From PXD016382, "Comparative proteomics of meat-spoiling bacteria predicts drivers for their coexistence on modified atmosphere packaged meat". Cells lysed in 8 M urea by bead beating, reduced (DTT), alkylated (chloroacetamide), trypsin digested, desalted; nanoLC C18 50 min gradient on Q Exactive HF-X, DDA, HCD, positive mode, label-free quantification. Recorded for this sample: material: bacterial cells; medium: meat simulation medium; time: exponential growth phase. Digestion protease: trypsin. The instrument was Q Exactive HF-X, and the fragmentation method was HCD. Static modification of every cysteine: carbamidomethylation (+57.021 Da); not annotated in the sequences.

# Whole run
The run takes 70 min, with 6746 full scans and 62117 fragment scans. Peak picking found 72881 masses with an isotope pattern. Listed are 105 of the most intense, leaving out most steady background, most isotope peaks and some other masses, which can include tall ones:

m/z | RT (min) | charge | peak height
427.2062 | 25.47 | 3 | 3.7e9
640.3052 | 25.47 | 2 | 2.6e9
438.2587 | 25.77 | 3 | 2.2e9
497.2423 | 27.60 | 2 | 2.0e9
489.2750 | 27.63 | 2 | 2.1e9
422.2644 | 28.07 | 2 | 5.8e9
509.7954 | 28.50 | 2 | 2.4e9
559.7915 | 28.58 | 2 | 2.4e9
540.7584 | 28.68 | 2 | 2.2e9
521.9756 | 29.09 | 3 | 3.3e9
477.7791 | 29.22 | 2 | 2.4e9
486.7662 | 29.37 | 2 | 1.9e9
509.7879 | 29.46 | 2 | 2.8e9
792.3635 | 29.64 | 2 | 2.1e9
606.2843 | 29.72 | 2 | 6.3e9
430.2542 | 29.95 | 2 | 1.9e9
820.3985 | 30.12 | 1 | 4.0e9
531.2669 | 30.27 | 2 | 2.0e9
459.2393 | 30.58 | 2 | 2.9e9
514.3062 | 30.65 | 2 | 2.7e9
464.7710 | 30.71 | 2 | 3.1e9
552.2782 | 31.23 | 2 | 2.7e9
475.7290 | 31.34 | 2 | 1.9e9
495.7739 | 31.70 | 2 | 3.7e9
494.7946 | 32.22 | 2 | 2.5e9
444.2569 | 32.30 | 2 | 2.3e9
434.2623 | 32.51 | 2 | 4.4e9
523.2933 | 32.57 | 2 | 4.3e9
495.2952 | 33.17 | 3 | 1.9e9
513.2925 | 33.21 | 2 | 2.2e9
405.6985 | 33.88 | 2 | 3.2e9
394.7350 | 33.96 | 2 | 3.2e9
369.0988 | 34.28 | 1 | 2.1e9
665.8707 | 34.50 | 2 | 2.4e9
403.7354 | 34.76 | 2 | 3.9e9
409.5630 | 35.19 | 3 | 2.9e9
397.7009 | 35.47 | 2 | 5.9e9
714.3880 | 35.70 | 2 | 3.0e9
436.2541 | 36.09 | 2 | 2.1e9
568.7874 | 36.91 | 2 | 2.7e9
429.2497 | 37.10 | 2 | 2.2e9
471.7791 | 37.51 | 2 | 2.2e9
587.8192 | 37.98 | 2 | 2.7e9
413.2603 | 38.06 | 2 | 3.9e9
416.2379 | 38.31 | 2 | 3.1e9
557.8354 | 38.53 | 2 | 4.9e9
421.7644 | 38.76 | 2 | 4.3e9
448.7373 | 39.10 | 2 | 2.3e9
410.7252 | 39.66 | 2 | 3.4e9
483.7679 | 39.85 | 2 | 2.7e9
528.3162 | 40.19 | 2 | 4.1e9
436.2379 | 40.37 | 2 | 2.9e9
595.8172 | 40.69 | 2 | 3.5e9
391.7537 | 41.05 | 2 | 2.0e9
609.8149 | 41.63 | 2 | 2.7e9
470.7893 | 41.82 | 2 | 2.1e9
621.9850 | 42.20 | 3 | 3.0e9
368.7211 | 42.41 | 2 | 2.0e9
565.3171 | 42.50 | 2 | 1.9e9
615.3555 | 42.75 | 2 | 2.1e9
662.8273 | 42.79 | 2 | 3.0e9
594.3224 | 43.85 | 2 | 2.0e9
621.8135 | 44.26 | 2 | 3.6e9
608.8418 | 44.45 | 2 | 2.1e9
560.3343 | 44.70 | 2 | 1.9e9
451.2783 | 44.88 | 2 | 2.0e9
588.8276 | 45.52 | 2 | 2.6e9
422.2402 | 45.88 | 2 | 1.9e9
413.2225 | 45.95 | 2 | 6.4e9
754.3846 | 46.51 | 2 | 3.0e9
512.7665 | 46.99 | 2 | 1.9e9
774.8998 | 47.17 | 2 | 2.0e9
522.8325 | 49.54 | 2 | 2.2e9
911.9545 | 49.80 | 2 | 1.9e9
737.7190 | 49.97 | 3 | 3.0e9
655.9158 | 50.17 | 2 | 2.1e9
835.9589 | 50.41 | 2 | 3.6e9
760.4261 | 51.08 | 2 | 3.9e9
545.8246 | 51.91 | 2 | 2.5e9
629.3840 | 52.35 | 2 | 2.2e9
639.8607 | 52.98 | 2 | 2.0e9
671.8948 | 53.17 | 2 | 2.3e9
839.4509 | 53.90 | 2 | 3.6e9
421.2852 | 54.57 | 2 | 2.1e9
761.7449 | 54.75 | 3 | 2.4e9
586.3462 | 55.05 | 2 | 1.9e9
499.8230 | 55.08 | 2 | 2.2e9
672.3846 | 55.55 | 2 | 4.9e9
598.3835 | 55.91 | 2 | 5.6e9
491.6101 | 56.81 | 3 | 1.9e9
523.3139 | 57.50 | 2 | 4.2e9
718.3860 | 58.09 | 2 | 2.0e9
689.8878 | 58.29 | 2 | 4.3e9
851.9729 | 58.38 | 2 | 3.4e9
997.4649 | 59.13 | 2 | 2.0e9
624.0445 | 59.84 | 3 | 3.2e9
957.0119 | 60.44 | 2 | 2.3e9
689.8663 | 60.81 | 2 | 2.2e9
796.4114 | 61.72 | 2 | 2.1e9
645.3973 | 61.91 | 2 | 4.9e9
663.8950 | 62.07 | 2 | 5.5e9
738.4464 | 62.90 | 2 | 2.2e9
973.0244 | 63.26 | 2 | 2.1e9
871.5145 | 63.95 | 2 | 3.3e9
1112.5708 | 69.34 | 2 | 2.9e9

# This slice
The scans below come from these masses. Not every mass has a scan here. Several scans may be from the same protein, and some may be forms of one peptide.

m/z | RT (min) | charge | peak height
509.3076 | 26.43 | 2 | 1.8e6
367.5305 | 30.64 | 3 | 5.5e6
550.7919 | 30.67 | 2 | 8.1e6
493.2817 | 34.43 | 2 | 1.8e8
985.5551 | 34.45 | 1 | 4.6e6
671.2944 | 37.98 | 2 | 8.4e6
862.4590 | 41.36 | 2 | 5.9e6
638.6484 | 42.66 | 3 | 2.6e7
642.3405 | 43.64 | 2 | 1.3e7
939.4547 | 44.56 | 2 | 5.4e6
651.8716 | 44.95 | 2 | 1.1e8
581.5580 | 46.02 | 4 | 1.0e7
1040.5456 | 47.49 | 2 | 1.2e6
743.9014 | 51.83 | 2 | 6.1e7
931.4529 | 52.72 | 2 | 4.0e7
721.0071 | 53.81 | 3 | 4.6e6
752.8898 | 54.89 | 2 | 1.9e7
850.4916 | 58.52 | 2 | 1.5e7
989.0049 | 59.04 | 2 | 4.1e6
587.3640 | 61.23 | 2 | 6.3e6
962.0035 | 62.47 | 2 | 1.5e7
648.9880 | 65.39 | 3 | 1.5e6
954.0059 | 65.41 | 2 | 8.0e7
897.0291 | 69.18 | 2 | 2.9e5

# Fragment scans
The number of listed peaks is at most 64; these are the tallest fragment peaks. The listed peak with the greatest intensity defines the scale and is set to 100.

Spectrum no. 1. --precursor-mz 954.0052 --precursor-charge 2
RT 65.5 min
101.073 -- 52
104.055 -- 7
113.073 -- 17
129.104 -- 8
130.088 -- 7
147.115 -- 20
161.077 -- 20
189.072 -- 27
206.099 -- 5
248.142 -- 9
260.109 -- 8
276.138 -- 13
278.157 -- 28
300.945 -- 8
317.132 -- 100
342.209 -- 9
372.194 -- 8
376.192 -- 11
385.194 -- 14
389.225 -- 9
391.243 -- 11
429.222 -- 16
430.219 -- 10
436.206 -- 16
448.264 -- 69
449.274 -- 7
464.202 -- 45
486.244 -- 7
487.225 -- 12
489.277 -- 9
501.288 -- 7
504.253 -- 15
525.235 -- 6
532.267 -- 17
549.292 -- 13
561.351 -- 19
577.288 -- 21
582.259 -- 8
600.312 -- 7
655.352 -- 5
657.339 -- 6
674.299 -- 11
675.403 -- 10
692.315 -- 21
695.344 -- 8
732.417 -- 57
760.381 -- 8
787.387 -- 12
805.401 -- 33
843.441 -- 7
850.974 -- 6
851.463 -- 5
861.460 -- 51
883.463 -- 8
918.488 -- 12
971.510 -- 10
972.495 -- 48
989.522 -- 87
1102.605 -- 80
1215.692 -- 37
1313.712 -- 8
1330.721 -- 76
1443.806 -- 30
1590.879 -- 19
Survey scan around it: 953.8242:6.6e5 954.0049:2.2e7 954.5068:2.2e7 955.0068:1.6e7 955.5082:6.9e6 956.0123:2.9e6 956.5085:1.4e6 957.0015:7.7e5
Annotation:
mz,ion
147.12,y1
278.16,y2
391.24,y3
448.26,y4
561.35,y5
732.42,y7
861.46,y8
989.52,y9
1102.61,y10
1215.69,y11
1330.72,y12
1443.81,y13
1590.88,y14
189.07,b2
317.13,b3
464.20,b4
577.29,b5
692.32,b6
805.40,b7
918.49,b8
129.10,y1-H2O
130.09,y1-NH3
971.51,y9-H2O
972.50,y9-NH3
850.97,y15-H2O^2+
851.46,y15-NH3^2+
674.30,b6-H2O
787.39,b7-H2O
161.08,a2
436.21,a4
549.29,a5
248.14,internal-QF-CO
260.11,internal-MQ
276.14,internal-QF
342.21,internal-LDL
376.19,internal-FLD
389.23,internal-QFL
489.28,internal-FLDL
504.25,internal-QFLD
101.07,imm(Q)
104.06,imm(M)
Proposed sequence: GMQFLDLIQEGNIGLMK
P(correct): 65%
Runners-up: GMQFLDLIQEGNLGLMK - 30%

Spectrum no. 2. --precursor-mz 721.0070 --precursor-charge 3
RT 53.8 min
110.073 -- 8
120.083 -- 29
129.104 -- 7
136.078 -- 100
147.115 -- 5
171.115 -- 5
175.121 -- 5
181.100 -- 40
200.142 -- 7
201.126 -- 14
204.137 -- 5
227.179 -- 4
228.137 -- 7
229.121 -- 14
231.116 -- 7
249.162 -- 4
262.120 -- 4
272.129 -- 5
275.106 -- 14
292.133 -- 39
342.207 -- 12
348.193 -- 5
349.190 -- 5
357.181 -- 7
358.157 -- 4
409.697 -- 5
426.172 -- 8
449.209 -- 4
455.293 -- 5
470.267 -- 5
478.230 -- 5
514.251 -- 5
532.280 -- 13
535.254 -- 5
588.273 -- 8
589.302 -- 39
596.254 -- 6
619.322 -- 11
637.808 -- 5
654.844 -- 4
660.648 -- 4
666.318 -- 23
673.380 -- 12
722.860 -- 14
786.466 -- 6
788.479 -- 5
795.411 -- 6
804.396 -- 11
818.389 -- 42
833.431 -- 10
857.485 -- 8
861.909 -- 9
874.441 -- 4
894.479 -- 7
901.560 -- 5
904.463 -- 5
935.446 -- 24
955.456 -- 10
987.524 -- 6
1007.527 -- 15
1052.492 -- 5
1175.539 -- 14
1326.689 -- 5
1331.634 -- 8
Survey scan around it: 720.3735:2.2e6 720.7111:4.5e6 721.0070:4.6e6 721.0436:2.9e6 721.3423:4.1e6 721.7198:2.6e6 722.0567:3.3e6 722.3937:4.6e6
Annotation:
mz,ion
175.12,y1
349.19,y3
478.23,y4
535.25,y5
818.39,y7
409.70,y7^2+
955.46,y8
1175.54,y10
588.27,y10^2+
637.81,y11^2+
1331.63,y12
666.32,y12^2+
722.86,y13^2+
804.40,y14^2+
861.91,y15^2+
935.45,y16^2+
292.13,b2
275.11,b2-NH3
171.12,internal-LG
358.16,internal-GYH
426.17,internal-FDY
449.21,internal-DYLG
110.07,imm(H)
120.08,imm(F)
136.08,imm(Y)
Proposed sequence: YQFDYLGVGYHPWGESSR
P(correct): 99%
Likely interfering peptide: ISLHIQEGEFTAIMGPSGSGK [z=3] - y1 147.12, b2 201.13, y2 204.14, y4 348.19, y6 532.28, y7 589.30, y9 833.43, y10 904.46, b9 1007.53, b12 1326.69

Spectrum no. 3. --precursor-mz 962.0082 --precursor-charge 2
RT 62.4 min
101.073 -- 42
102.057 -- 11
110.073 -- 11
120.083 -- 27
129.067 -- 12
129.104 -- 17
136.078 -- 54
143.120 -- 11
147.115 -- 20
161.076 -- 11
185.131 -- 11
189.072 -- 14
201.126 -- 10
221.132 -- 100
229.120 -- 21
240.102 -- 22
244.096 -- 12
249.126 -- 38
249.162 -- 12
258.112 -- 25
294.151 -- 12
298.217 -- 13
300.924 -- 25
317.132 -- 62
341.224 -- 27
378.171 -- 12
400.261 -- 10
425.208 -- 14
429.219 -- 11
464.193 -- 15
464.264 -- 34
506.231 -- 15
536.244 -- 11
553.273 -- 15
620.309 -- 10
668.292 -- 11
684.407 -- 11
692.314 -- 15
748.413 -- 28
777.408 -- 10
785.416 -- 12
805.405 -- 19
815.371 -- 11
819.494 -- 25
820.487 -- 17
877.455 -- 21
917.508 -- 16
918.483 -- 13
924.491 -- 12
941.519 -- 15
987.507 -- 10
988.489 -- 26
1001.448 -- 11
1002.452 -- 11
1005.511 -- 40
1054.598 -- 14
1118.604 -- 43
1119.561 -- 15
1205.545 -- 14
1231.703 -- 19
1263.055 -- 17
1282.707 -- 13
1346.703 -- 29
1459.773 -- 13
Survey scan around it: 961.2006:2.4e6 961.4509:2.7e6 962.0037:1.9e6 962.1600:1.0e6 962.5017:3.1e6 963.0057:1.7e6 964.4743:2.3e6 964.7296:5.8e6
Annotation:
mz,ion
147.12,y1
294.15,y2
464.26,y4
748.41,y7
877.46,y8
1005.51,y9
1118.60,y10
1231.70,y11
1346.70,y12
1459.77,y13
189.07,b2
317.13,b3
464.19,b4
692.31,b6
805.41,b7
918.48,b8
129.10,y1-H2O
400.26,y4-CH4SO
684.41,y7-CH4SO
941.52,y9-CH4SO
987.51,y9-H2O
988.49,y9-NH3
1054.60,y10-CH4SO
1282.71,y12-CH4SO
924.49,y16-H2O^2+
161.08,a2
777.41,a7
101.07,imm(Q)
102.06,imm(E)
120.08,imm(F)
Proposed sequence: GMQFLDLIQEGNIGLM[Oxidation]K
P(correct): 60%
Runners-up: GMQFLDLIQEGNLGLM[Oxidation]K - 30%
Likely interfering peptide: TFEQIDGNEGLLDYYTLLHSHYDDWFDQYDK [z=4] - b2 249.13, b3 378.17, y3 425.21, b4 506.23, y5 668.29, y6 815.37, y7 1001.45

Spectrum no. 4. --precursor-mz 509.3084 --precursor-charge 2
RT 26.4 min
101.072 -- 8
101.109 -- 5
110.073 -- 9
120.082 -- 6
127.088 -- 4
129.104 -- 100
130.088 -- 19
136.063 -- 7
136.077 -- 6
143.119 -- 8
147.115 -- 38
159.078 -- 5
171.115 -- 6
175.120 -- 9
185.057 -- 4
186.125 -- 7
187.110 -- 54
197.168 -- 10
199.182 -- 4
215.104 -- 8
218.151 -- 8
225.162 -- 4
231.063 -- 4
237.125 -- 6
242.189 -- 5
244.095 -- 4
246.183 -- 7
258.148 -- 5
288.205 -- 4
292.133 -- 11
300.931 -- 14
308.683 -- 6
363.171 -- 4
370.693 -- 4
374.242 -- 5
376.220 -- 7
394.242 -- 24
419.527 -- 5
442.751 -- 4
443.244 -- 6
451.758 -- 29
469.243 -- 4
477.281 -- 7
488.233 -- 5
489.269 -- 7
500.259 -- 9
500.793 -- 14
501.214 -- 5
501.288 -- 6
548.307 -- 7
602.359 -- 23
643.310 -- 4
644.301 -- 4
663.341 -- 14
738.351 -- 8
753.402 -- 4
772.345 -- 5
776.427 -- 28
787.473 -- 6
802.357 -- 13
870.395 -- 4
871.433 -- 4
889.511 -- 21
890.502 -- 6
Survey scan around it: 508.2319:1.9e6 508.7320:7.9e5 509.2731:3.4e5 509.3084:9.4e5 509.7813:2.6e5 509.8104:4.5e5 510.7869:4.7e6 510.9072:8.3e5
Annotation:
mz,ion
147.12,y1
376.22,y3
548.31,y5
663.34,y6
776.43,y7
889.51,y8
242.19,b2
129.10,y1-H2O
130.09,y1-NH3
258.15,y2-NH3
225.16,b2-NH3
101.11,a1
500.79,precursor-NH3^2+
101.07,imm(Q)
Proposed sequence: KLIDTATQK
P(correct): 99%

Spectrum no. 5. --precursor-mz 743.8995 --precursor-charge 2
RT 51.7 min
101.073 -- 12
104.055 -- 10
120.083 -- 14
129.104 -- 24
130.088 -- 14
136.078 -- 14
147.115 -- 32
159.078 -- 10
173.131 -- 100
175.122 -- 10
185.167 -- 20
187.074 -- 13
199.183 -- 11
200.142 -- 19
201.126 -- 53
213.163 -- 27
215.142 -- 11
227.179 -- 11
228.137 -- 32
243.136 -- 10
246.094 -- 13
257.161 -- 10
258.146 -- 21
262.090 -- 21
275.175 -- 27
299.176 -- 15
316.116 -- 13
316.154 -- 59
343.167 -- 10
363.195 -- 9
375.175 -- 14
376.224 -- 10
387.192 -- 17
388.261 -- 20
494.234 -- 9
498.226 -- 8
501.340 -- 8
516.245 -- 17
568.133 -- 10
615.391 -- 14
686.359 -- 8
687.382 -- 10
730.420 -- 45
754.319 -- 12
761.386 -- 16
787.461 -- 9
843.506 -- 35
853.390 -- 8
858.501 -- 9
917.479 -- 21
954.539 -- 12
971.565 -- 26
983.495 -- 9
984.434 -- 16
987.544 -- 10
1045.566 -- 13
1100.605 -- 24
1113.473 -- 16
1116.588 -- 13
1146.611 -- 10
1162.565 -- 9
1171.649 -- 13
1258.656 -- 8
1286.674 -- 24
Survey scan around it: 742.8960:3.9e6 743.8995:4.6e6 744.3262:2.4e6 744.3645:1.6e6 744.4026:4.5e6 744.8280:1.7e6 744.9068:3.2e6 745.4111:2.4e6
Annotation:
mz,ion
147.12,y1
275.18,y2
388.26,y3
615.39,y5
730.42,y6
843.51,y7
971.57,y8
1100.61,y9
1171.65,y10
1286.67,y11
201.13,b2
316.15,b3
387.19,b4
129.10,y1-H2O
130.09,y1-NH3
258.15,y2-NH3
954.54,y8-NH3
498.23,b5-H2O
173.13,a2
159.08,internal-DA-CO
187.07,internal-DA
199.18,internal-LI-CO
200.14,internal-NL-CO
227.18,internal-LI
228.14,internal-NL
316.12,internal-DAE
343.17,internal-IDN
101.07,imm(Q)
Proposed sequence: SLDAEQIDNLIQK
P(correct): 99%

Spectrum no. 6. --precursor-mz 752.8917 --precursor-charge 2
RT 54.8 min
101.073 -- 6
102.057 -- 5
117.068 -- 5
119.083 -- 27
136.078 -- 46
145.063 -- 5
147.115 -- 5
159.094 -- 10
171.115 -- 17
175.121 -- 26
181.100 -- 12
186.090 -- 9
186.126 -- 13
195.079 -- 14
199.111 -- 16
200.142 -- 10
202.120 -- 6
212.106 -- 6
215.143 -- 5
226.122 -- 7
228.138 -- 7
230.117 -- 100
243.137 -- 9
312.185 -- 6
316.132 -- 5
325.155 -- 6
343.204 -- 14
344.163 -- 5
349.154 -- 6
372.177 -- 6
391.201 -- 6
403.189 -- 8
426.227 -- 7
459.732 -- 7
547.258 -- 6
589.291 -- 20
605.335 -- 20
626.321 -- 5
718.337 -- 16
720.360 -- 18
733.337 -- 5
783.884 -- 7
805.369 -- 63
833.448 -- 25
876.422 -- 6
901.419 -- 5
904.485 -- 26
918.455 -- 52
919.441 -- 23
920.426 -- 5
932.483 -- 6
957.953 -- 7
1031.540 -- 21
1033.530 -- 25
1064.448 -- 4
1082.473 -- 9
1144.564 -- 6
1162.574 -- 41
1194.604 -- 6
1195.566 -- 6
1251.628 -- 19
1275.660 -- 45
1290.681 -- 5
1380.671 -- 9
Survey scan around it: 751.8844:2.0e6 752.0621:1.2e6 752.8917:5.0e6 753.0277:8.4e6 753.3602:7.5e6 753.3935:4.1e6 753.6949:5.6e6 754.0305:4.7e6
Annotation:
mz,ion
175.12,y1
391.20,y3
605.34,y5
720.36,y6
833.45,y7
904.49,y8
1033.53,y9
1162.57,y10
1275.66,y11
230.12,b2
343.20,b3
1144.56,y10-H2O
212.11,b2-H2O
202.12,a2
101.07,imm(Q)
102.06,imm(E)
Proposed sequence: TQIEEALDTLTDR
P(correct): 99%

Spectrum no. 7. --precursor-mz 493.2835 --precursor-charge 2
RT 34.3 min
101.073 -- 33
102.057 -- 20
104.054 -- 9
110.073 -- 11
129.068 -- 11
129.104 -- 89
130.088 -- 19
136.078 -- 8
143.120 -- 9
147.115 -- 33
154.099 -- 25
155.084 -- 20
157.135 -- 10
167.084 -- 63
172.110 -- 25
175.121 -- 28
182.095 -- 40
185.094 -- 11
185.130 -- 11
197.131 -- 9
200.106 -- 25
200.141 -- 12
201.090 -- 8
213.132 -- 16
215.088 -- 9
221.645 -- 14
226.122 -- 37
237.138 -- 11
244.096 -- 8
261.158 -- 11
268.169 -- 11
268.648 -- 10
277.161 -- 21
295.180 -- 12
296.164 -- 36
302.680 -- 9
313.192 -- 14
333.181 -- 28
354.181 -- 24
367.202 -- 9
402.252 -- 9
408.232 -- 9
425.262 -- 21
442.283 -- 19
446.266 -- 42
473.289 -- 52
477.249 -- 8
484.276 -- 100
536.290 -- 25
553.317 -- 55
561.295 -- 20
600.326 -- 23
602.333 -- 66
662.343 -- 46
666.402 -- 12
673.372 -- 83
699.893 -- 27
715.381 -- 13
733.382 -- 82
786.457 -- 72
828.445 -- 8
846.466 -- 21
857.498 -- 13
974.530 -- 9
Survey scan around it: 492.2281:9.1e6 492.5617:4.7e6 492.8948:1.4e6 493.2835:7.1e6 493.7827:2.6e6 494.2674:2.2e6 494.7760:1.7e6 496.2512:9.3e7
Annotation:
mz,ion
175.12,y1
402.25,y3
473.29,y4
602.33,y5
673.37,y6
786.46,y7
857.50,y8
200.11,b2
313.19,b3
182.10,b2-H2O
295.18,b3-H2O
296.16,b3-NH3
367.20,b4-NH3
101.07,a1
172.11,a2
484.28,precursor-H2O^2+
102.06,imm(E)
Proposed sequence: QALAEANLR
P(correct): 99%

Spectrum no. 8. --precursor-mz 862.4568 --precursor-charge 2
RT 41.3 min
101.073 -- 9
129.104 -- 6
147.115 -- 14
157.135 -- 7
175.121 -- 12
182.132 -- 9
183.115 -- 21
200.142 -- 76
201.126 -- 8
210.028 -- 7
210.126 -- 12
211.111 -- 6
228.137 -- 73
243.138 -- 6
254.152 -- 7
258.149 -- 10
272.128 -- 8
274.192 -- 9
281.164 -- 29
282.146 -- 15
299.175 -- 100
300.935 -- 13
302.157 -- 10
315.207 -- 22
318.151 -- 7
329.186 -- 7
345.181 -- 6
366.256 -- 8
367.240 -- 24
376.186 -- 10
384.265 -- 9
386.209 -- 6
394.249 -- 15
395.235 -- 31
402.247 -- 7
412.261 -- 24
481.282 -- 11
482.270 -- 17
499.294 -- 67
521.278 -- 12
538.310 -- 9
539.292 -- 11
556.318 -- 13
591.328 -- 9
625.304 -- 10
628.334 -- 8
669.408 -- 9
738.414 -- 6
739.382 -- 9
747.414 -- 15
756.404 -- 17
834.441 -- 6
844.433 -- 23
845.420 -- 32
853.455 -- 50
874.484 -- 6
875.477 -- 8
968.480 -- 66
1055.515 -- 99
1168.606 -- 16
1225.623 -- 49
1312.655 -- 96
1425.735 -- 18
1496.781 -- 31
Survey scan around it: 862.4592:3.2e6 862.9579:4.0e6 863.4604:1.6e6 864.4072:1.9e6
Annotation:
mz,ion
147.12,y1
315.21,y3
628.33,y6
756.40,y7
968.48,y9
1055.52,y10
1168.61,y11
1312.66,y13
1425.74,y14
1496.78,y15
228.14,b2
299.18,b3
412.26,b4
499.29,b5
556.32,b6
669.41,b7
1225.62,b12
129.10,y1-H2O
201.13,y2-NH3
210.13,b2-H2O
211.11,b2-NH3
281.16,b3-H2O
282.15,b3-NH3
394.25,b4-H2O
395.24,b4-NH3
481.28,b5-H2O
482.27,b5-NH3
538.31,b6-H2O
539.29,b6-NH3
101.07,a1
200.14,a2
384.27,a4
853.46,precursor-H2O^2+
258.15,internal-ISG
329.19,internal-AISG
345.18,internal-SGIS
Proposed sequence: QVAISGISPDQEPSPAK
P(correct): 99%

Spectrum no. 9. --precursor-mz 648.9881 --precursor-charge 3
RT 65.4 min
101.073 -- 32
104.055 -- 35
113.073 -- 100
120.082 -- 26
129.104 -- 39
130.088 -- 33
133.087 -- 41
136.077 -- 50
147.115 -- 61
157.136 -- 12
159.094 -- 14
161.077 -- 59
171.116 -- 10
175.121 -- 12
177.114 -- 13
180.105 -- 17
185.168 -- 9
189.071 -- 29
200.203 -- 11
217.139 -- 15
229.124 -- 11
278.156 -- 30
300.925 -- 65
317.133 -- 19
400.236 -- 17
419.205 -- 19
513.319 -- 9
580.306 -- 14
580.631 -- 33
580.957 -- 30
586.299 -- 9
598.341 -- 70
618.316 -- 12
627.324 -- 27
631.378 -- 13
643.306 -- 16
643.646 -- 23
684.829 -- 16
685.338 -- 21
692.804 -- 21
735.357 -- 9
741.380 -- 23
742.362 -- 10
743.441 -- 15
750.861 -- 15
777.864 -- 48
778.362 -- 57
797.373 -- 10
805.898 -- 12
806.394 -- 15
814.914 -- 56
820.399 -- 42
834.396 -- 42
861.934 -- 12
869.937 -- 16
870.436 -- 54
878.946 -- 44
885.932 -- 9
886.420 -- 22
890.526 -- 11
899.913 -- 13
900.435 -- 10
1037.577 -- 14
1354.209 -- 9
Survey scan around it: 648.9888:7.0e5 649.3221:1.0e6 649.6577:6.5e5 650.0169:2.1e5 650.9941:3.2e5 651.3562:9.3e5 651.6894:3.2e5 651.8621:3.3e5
Annotation:
mz,ion
147.12,y1
278.16,y2
627.32,y11^2+
741.38,y13^2+
814.91,y14^2+
878.95,y15^2+
586.30,y15^3+
189.07,b2
317.13,b3
129.10,y1-H2O
130.09,y1-NH3
618.32,y11-H2O^2+
806.39,y14-NH3^2+
869.94,y15-H2O^2+
870.44,y15-NH3^2+
161.08,a2
643.31,precursor-NH3^3+
101.07,imm(Q)
104.06,imm(M)
120.08,imm(F)
643.65,precursor-NH3^3+ 13C
Proposed sequence: GMQFLDLIQEGNIGLMK and a calcium ion in place of two protons (+37.947 Da), position not fixed by the fragments
P(correct): 35%
Runners-up: GMQFLDLIQEGNLGLMK and a calcium ion in place of two protons (+37.947 Da), position not fixed by the fragments - 5%

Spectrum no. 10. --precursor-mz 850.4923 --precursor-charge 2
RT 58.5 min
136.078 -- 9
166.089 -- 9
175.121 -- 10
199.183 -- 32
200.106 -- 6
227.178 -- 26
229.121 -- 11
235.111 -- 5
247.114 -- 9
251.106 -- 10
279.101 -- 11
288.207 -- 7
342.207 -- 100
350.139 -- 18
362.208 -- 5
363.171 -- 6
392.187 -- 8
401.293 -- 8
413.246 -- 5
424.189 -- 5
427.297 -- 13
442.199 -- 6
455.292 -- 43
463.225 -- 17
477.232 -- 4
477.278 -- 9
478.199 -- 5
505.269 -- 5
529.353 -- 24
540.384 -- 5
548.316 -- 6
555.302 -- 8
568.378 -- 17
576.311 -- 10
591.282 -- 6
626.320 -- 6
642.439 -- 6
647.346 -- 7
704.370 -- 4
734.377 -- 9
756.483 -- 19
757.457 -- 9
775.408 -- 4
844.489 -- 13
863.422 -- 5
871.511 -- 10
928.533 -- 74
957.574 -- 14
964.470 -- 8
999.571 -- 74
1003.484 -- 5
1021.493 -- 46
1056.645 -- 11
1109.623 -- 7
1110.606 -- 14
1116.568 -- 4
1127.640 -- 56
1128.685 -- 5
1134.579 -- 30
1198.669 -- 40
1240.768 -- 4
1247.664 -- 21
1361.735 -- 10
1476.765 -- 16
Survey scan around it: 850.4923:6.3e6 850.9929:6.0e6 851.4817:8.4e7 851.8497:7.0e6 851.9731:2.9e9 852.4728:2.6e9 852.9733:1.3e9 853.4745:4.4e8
Annotation:
mz,ion
757.46,y7
844.49,y8
957.57,y9
1056.65,y10
1240.77,y12
442.20,b5-H2O
626.32,b7-H2O
Proposed sequence: ETGATLAVLSPIEGITK
P(correct): 90%

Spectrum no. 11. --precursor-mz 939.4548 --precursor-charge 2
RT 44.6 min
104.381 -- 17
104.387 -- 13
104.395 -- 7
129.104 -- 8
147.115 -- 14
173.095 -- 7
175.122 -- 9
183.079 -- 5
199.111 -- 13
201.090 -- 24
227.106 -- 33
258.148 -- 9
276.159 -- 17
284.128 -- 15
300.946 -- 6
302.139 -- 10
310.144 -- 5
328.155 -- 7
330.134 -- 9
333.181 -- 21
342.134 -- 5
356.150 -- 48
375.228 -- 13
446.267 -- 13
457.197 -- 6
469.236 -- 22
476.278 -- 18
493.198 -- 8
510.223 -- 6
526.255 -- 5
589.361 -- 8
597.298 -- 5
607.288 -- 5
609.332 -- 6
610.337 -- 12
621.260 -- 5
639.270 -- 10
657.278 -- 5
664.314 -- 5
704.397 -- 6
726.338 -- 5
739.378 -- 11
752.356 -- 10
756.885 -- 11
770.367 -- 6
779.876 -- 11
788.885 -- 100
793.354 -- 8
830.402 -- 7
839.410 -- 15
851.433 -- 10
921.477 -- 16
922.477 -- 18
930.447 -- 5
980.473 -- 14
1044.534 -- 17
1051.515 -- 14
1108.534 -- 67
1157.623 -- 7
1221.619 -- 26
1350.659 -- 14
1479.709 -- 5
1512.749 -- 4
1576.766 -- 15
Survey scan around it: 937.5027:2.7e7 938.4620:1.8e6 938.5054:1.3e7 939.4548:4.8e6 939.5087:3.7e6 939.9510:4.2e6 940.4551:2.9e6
Annotation:
mz,ion
147.12,y1
276.16,y2
375.23,y3
476.28,y4
589.36,y5
704.40,y6
851.43,y7
980.47,y8
1051.52,y9
526.26,y9^2+
1108.53,y10
1221.62,y11
1350.66,y12
1479.71,y13
1576.77,y14
788.89,y14^2+
839.41,y15^2+
201.09,b2
302.14,b3
657.28,b6
770.37,b7
129.10,y1-H2O
258.15,y2-H2O
1044.53,y10-CH4SO
1157.62,y11-CH4SO
756.89,y14-CH4SO^2+
779.88,y14-H2O^2+
830.40,y15-H2O^2+
183.08,b2-H2O
284.13,b3-H2O
510.22,b5-H2O
639.27,b6-H2O
752.36,b7-H2O
173.10,a2
930.45,precursor-H2O^2+
199.11,internal-TP
227.11,internal-PE
310.14,internal-TPE-H2O
328.16,internal-TPE
356.15,internal-PEE
457.20,internal-TPEE
469.24,internal-PEEL
597.30,internal-PEELGA
Proposed sequence: EATPEELGAEM[Oxidation]DLTVEK
P(correct): 99%

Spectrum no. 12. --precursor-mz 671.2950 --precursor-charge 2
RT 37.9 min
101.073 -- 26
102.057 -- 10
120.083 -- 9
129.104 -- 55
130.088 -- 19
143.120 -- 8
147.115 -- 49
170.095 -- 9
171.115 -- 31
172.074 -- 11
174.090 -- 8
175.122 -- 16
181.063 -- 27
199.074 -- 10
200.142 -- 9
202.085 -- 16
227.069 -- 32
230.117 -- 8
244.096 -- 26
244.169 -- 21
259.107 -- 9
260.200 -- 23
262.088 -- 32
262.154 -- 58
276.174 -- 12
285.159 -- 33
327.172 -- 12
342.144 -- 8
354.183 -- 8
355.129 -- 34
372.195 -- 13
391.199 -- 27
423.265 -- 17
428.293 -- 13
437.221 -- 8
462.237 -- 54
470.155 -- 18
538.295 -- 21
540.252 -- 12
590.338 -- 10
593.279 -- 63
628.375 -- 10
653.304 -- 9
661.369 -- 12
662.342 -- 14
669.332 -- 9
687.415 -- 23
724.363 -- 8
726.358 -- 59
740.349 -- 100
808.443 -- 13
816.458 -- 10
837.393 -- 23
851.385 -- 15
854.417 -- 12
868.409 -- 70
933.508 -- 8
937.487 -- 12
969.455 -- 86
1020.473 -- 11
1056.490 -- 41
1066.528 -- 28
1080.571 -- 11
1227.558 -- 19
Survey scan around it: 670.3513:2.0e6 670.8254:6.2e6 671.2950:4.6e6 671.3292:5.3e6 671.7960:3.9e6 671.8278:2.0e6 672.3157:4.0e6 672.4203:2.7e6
Annotation:
mz,ion
147.12,y1
260.20,y2
423.27,y3
538.30,y4
669.33,y5
726.36,y6
854.42,y7
969.46,y8
129.10,y1-H2O
130.09,y1-NH3
837.39,y7-NH3
540.25,y9-H2O^2+
227.07,b2-H2O
355.13,b3-H2O
470.16,b4-H2O
102.06,a1
101.07,imm(Q)
Proposed sequence: EDQDQGMDYIK
P(correct): 99%
Likely interfering peptide: LGNSTQFMAESR [z=2] - b2 171.12, y1 175.12, y2 262.15, b3 285.16, b4 372.20, y3 391.20, y4 462.24, y5 593.28, y6 740.35, y7 868.41, y9 1056.49, y11 1227.56

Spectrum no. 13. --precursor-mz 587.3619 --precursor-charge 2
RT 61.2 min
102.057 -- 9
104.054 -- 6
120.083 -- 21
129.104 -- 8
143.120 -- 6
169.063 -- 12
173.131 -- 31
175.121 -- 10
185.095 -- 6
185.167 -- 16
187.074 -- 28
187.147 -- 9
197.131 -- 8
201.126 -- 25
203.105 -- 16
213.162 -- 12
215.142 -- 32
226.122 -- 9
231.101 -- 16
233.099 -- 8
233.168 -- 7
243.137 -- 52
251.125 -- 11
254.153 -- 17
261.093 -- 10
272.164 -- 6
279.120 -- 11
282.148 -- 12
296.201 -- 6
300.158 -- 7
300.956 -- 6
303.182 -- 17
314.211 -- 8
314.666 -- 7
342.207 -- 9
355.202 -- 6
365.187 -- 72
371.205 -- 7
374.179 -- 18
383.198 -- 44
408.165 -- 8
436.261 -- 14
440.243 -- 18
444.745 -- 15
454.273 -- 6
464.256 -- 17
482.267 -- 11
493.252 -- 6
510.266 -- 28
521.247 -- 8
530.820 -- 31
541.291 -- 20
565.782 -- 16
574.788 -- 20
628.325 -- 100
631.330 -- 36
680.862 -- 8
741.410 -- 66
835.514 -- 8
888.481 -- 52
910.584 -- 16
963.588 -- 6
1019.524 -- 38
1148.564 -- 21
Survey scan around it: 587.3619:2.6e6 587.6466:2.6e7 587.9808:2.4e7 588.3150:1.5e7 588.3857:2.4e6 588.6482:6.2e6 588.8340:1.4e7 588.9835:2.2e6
Annotation:
mz,ion
835.51,y6
530.82,y8^2+
Proposed sequence: LPQWYLLLK
P(correct): 90%

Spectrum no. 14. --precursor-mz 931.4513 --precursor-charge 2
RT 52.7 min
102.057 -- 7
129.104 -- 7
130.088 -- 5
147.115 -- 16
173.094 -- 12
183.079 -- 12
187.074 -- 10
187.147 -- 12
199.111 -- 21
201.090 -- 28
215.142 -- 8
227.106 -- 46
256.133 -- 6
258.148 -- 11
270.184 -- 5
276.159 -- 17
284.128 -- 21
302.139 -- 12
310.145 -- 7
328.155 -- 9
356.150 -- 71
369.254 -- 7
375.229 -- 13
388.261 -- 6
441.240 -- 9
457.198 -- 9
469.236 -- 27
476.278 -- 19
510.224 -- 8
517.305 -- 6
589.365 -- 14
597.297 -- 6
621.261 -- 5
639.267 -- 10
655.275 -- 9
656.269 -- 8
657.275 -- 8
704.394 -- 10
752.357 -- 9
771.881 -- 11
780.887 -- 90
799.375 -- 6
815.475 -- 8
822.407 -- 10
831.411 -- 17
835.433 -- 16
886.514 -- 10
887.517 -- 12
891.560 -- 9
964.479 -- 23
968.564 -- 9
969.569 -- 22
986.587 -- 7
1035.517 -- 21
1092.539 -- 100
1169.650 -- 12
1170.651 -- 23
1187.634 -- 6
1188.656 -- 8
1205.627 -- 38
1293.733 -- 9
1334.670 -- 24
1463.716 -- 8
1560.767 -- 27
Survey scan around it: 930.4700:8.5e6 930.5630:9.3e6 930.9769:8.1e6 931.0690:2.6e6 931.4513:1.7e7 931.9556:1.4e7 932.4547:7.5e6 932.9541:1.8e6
Relative to scan 11, the neutral mass is about 16.01 Da lighter. The peaks in common include that scan's b3, b6, y1, y2, y3, y4, y5 and y6. Moved by the same mass: that scan's y7 to 835.43, y8 to 964.48, y9 to 1035.52, y10 to 1092.54, y11 to 1205.63.
Annotation:
mz,ion
147.12,y1
276.16,y2
375.23,y3
476.28,y4
589.37,y5
704.39,y6
835.43,y7
964.48,y8
1035.52,y9
1092.54,y10
1205.63,y11
1334.67,y12
1463.72,y13
1560.77,y14
780.89,y14^2+
831.41,y15^2+
201.09,b2
302.14,b3
657.28,b6
129.10,y1-H2O
130.09,y1-NH3
258.15,y2-H2O
771.88,y14-H2O^2+
822.41,y15-H2O^2+
183.08,b2-H2O
284.13,b3-H2O
510.22,b5-H2O
639.27,b6-H2O
752.36,b7-H2O
102.06,a1
173.09,a2
187.15,internal-LT-CO
199.11,internal-TP
215.14,internal-LT
227.11,internal-PE
310.15,internal-TPE-H2O
328.16,internal-TPE
356.15,internal-PEE
457.20,internal-TPEE
469.24,internal-PEEL
597.30,internal-PEELGA
Proposed sequence: EATPEELGAEMDLTVEK
P(correct): 99%

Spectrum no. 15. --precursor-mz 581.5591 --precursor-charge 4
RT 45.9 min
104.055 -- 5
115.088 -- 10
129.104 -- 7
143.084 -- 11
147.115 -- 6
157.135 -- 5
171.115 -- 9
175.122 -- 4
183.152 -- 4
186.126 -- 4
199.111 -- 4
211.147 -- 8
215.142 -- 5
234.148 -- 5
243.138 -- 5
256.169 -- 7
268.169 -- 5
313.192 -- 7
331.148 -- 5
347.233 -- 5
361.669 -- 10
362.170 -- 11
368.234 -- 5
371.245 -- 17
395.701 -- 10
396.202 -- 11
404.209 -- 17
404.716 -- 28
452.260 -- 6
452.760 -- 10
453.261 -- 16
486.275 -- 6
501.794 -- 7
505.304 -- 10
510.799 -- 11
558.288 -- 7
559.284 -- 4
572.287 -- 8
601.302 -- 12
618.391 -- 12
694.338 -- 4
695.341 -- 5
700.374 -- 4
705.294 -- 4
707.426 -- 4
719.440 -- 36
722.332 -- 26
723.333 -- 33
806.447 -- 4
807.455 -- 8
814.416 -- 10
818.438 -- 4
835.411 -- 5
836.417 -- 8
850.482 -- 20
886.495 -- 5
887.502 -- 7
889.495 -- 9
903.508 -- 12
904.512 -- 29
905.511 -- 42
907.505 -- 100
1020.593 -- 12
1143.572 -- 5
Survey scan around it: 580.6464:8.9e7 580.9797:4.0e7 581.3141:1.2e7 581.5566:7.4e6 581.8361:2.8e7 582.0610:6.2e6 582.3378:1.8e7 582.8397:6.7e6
Annotation:
mz,ion
175.12,y1
371.25,y3
186.13,y3^2+
486.28,y4
601.30,y5
700.37,y6
814.42,y7
1143.57,b10
572.29,b10^2+
Proposed sequence: DKEKEEELAAPIGVNVDDPVR
P(correct): 90%
Likely interfering peptide: AAIGMTLTGTVK [z=2] - b2 143.08, y1 147.12, b3 256.17, b4 313.19, y3 347.23, y5 505.30, y6 618.39, y7 719.44, y8 850.48, y9 907.51, y10 1020.59

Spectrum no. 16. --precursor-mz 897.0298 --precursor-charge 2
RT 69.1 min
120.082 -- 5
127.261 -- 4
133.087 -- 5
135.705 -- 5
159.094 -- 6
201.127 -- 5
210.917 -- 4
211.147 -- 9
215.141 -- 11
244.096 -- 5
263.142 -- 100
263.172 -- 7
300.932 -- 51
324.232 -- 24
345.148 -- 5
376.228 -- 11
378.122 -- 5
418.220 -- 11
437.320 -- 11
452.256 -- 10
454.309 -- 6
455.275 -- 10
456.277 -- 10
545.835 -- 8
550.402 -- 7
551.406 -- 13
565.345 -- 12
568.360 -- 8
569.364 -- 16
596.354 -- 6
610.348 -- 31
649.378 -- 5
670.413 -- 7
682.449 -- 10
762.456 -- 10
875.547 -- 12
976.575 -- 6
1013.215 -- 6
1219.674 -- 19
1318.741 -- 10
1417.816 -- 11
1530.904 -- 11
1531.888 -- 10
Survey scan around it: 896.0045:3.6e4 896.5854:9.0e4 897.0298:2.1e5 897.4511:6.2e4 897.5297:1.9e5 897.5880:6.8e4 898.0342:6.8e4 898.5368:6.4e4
Annotation:
mz,ion
263.14,y2
376.23,y3
649.38,b6
762.46,b7
875.55,b8
976.58,b9
1219.67,b11
610.35,b11^2+
1318.74,b12
1417.82,b13
1530.90,b14
211.15,internal-IP
215.14,internal-LT
244.10,internal-NE
120.08,imm(F)
Proposed sequence: AIVHIDILTNEVVIPF
P(correct): 99%

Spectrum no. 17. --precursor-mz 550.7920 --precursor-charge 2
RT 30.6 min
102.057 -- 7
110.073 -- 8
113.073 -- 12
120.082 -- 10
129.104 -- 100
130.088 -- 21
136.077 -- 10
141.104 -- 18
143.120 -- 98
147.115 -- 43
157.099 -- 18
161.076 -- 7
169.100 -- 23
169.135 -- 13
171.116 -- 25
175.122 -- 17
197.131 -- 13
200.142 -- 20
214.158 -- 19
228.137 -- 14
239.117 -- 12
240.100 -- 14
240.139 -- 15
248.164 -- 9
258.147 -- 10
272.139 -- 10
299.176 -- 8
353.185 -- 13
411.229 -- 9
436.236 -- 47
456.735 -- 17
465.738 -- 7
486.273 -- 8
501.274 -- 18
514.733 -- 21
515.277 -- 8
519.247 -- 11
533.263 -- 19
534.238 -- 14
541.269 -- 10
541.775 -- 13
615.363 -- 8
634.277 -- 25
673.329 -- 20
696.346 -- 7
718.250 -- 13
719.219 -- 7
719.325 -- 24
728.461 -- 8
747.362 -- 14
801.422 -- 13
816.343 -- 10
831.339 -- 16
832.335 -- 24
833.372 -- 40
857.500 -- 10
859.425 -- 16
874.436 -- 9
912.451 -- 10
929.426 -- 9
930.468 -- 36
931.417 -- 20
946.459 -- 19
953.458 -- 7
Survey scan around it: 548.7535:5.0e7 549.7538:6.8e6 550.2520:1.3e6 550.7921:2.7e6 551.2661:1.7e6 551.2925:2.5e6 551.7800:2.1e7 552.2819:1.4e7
Annotation:
mz,ion
147.12,y1
248.16,y2
411.23,y3
673.33,y5
801.42,y6
930.47,y7
465.74,y7^2+
515.28,y8^2+
171.12,b2
129.10,y1-H2O
130.09,y1-NH3
912.45,y7-H2O
456.74,y7-H2O^2+
143.12,a2
102.06,imm(E)
120.08,imm(F)
136.08,imm(Y)
Proposed sequence: AVEKFDYTK
P(correct): 99%

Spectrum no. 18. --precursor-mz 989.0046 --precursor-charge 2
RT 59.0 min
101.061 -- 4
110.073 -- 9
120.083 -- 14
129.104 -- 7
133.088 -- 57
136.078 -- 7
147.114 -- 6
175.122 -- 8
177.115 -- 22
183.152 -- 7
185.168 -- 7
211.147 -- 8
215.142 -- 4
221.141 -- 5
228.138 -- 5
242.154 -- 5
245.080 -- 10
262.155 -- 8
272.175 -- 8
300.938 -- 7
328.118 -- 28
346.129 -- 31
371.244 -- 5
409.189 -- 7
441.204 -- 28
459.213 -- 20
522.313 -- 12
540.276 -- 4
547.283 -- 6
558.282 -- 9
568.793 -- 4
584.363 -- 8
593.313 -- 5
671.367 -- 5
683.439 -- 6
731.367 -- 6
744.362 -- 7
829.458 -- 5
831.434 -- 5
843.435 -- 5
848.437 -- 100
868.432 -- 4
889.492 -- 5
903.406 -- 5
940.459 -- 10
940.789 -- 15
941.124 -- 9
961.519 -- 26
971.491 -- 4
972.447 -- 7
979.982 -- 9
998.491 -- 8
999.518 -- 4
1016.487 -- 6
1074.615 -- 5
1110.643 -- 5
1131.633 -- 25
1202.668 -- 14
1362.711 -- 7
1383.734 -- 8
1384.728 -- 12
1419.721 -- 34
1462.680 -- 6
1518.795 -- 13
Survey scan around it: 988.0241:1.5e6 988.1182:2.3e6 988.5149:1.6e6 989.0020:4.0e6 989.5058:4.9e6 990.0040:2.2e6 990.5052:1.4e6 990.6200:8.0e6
Annotation:
mz,ion
175.12,y1
262.16,y2
522.31,y4
848.44,y7
961.52,y8
1074.62,y9
1131.63,y10
1202.67,y11
1362.71,y12
1419.72,y13
1518.80,y14
245.08,b2
346.13,b3
459.21,b4
558.28,b5
903.41,b9
1016.49,b10
328.12,b3-H2O
441.20,b4-H2O
540.28,b5-H2O
183.15,internal-IP-CO
211.15,internal-IP
215.14,internal-TI
242.15,internal-AGL
120.08,imm(F)
Proposed sequence: DETIVGCAGLIPNDFISR
P(correct): 99%

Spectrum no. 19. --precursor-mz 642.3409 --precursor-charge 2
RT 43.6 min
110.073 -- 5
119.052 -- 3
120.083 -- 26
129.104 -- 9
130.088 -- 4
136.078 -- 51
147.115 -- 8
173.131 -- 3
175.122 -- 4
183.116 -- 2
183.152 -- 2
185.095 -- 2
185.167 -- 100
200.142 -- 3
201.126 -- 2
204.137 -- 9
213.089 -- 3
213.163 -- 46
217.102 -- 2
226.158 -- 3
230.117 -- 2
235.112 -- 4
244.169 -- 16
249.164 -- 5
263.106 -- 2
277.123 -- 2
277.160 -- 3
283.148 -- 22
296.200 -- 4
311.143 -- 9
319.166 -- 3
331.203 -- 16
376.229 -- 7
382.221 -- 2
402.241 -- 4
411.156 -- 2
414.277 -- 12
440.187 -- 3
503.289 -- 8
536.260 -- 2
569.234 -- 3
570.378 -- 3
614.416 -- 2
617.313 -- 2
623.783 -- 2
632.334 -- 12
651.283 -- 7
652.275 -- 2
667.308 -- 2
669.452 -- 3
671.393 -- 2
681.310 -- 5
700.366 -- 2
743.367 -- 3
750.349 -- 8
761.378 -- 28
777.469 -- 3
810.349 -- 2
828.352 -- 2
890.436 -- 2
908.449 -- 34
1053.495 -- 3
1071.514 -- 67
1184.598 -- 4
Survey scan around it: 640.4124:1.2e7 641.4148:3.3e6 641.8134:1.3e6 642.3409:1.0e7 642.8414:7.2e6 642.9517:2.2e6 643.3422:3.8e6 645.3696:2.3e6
Annotation:
mz,ion
147.12,y1
244.17,y2
331.20,y3
402.24,y4
503.29,y5
632.33,y6
761.38,y7
908.45,y8
1071.51,y9
536.26,y9^2+
1184.60,y10
213.16,b2
376.23,b3
129.10,y1-H2O
130.09,y1-NH3
226.16,y2-H2O
743.37,y7-H2O
890.44,y8-H2O
1053.50,y9-H2O
185.17,a2
185.10,internal-SP
249.16,internal-IY-CO
277.12,internal-FE
277.16,internal-IY
283.15,internal-YF-CO
311.14,internal-YF
440.19,internal-YFE
569.23,internal-YFEE
120.08,imm(F)
136.08,imm(Y)
Proposed sequence: VIYFEETASPK
P(correct): 99%

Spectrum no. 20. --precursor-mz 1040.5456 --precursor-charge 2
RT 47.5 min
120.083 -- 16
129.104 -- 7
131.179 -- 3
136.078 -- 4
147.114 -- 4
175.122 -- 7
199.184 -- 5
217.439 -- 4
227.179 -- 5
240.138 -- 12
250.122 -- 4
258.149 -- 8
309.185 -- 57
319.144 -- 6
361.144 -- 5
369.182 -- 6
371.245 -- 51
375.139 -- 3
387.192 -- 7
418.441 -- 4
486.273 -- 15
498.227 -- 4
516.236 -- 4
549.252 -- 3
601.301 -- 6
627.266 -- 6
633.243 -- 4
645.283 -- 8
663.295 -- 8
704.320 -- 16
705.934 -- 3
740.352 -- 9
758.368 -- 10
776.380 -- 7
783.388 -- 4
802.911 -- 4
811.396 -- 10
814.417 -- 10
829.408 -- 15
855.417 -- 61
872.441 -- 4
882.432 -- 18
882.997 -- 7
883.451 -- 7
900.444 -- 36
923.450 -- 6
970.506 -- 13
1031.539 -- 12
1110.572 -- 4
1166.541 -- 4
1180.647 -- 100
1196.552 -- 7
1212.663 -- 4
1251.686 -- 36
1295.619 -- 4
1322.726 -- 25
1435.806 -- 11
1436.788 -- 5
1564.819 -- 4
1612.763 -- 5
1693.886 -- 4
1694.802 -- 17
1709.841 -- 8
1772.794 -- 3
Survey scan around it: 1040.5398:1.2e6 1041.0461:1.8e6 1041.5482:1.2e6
Against scan 15, the neutral mass is about 243.13 Da lighter. Recurring here: that scan's y1, y3, y4, y5 and y7. Shifted by that mass: that scan's b10 to 900.44 (b8 here).
Annotation:
mz,ion
175.12,y1
371.25,y3
486.27,y4
601.30,y5
814.42,y7
970.51,y9
1180.65,y11
1251.69,y12
1322.73,y13
1435.81,y14
1693.89,y16
258.15,b2
387.19,b3
516.24,b4
645.28,b5
758.37,b6
829.41,b7
900.44,b8
1110.57,b10
1709.84,b16
855.42,b16^2+
240.14,b2-H2O
369.18,b3-H2O
498.23,b4-H2O
627.27,b5-H2O
740.35,b6-H2O
811.40,b7-H2O
882.43,b8-H2O
872.44,a8
1031.54,precursor-H2O^2+
Proposed sequence: EKEEELAAPIGVNVDDPVR
P(correct): 99%

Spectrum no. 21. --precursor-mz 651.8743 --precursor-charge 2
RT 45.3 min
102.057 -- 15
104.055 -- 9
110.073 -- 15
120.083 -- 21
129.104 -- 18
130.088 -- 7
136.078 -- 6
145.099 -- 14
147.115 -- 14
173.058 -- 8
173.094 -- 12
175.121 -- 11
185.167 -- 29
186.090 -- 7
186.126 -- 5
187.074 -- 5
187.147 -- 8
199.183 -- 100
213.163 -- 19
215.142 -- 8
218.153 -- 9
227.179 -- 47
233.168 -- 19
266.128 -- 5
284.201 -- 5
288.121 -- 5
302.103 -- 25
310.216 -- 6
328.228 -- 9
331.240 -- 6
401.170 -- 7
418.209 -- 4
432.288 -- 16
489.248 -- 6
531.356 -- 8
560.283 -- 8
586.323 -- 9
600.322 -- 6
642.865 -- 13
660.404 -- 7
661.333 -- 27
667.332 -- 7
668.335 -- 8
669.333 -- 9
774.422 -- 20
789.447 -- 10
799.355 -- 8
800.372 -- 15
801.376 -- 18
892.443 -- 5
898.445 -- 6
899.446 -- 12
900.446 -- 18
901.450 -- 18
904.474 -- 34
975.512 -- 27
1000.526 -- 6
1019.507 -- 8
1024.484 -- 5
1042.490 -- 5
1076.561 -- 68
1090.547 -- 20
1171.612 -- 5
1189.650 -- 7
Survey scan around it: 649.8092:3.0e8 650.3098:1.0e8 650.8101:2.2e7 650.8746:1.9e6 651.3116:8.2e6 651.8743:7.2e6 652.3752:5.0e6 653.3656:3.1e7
Annotation:
mz,ion
147.12,y1
218.15,y2
331.24,y3
432.29,y4
531.36,y5
660.40,y6
789.45,y7
904.47,y8
975.51,y9
1076.56,y10
1189.65,y11
227.18,b2
328.23,b3
129.10,y1-H2O
130.09,y1-NH3
586.32,y11-H2O^2+
310.22,b3-H2O
199.18,a2
642.87,precursor-H2O^2+
145.10,internal-TA-CO
173.09,internal-TA
187.07,internal-AD
187.15,internal-LT-CO
215.14,internal-LT
288.12,internal-TAD
102.06,imm(E)
Proposed sequence: LLTADEEVTLAK
P(correct): 90%

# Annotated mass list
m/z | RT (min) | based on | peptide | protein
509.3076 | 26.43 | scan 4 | KLIDTATQK | sigA
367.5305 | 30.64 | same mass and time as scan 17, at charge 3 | AVEKFDYTK | sigA
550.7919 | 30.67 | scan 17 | AVEKFDYTK | sigA
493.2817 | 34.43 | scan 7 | QALAEANLR | sigA
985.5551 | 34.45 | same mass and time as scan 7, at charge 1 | QALAEANLR | sigA
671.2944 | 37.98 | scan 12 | EDQDQGMDYIK | Zinc ABC transporter substrate-binding protein (A0A2R8A3X9)
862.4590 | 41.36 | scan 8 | QVAISGISPDQEPSPAK | Zinc ABC transporter substrate-binding protein (A0A2R8A3X9)
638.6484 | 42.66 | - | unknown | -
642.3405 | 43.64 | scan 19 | VIYFEETASPK | Zinc ABC transporter substrate-binding protein (A0A2R8A3X9)
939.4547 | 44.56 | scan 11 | EATPEELGAEM[Oxidation]DLTVEK | sigA
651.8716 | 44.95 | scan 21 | LLTADEEVTLAK | sigA
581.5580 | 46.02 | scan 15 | DKEKEEELAAPIGVNVDDPVR | sigA
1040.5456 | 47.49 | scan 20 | EKEEELAAPIGVNVDDPVR | sigA
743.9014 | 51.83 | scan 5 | SLDAEQIDNLIQK | sigA
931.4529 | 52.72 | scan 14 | EATPEELGAEMDLTVEK | sigA
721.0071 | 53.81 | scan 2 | YQFDYLGVGYHPWGESSR | GNAT family N-acetyltransferase (A0AAW8RAC4)
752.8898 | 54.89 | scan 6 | TQIEEALDTLTDR | sigA
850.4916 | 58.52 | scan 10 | ETGATLAVLSPIEGITK | Zinc ABC transporter substrate-binding protein (A0A2R8A3X9)
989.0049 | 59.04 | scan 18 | DETIVGCAGLIPNDFISR | GNAT family N-acetyltransferase (A0AAW8RAC4)
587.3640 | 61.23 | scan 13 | LPQWYLLLK | GNAT family N-acetyltransferase (A0AAW8RAC4)
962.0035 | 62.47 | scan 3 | GMQFLDLIQEGNIGLM[Oxidation]K (I or L uncertain) | sigA
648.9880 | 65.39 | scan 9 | GMQFLDLIQEGNIGLMK, carrying a calcium ion in place of two protons (+37.947 Da) at an undetermined site (only a guess) | sigA, if the peptide is right
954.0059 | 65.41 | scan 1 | GMQFLDLIQEGNIGLMK (I or L uncertain) | sigA
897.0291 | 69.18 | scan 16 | AIVHIDILTNEVVIPF | sigA

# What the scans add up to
- Scans 1, 3, 4, 5, 6, 7, 11, 14, 15, 16, 17, 20 and 21: 11 peptides of RNA polymerase sigma factor SigA (sigA, A0A2R7ZZI4). These scans cover residues 10-18, 27-55, 85-105, 116-127, 138-146, 159-184, 238-254 and 303-315 of its 372 residues. Scan 9 may belong here too.
- Scans 2, 13 and 18: 3 peptides of GNAT family N-acetyltransferase (MX635_09990, A0AAW8RAC4). These scans cover residues 47-73 and 127-144 of its 152 residues.
- Scans 8, 10, 12 and 19: 4 peptides of Zinc ABC transporter substrate-binding protein (CKN69_09115, A0A2R8A3X9). These scans cover residues 223-239, 254-264 and 272-299 of its 313 residues.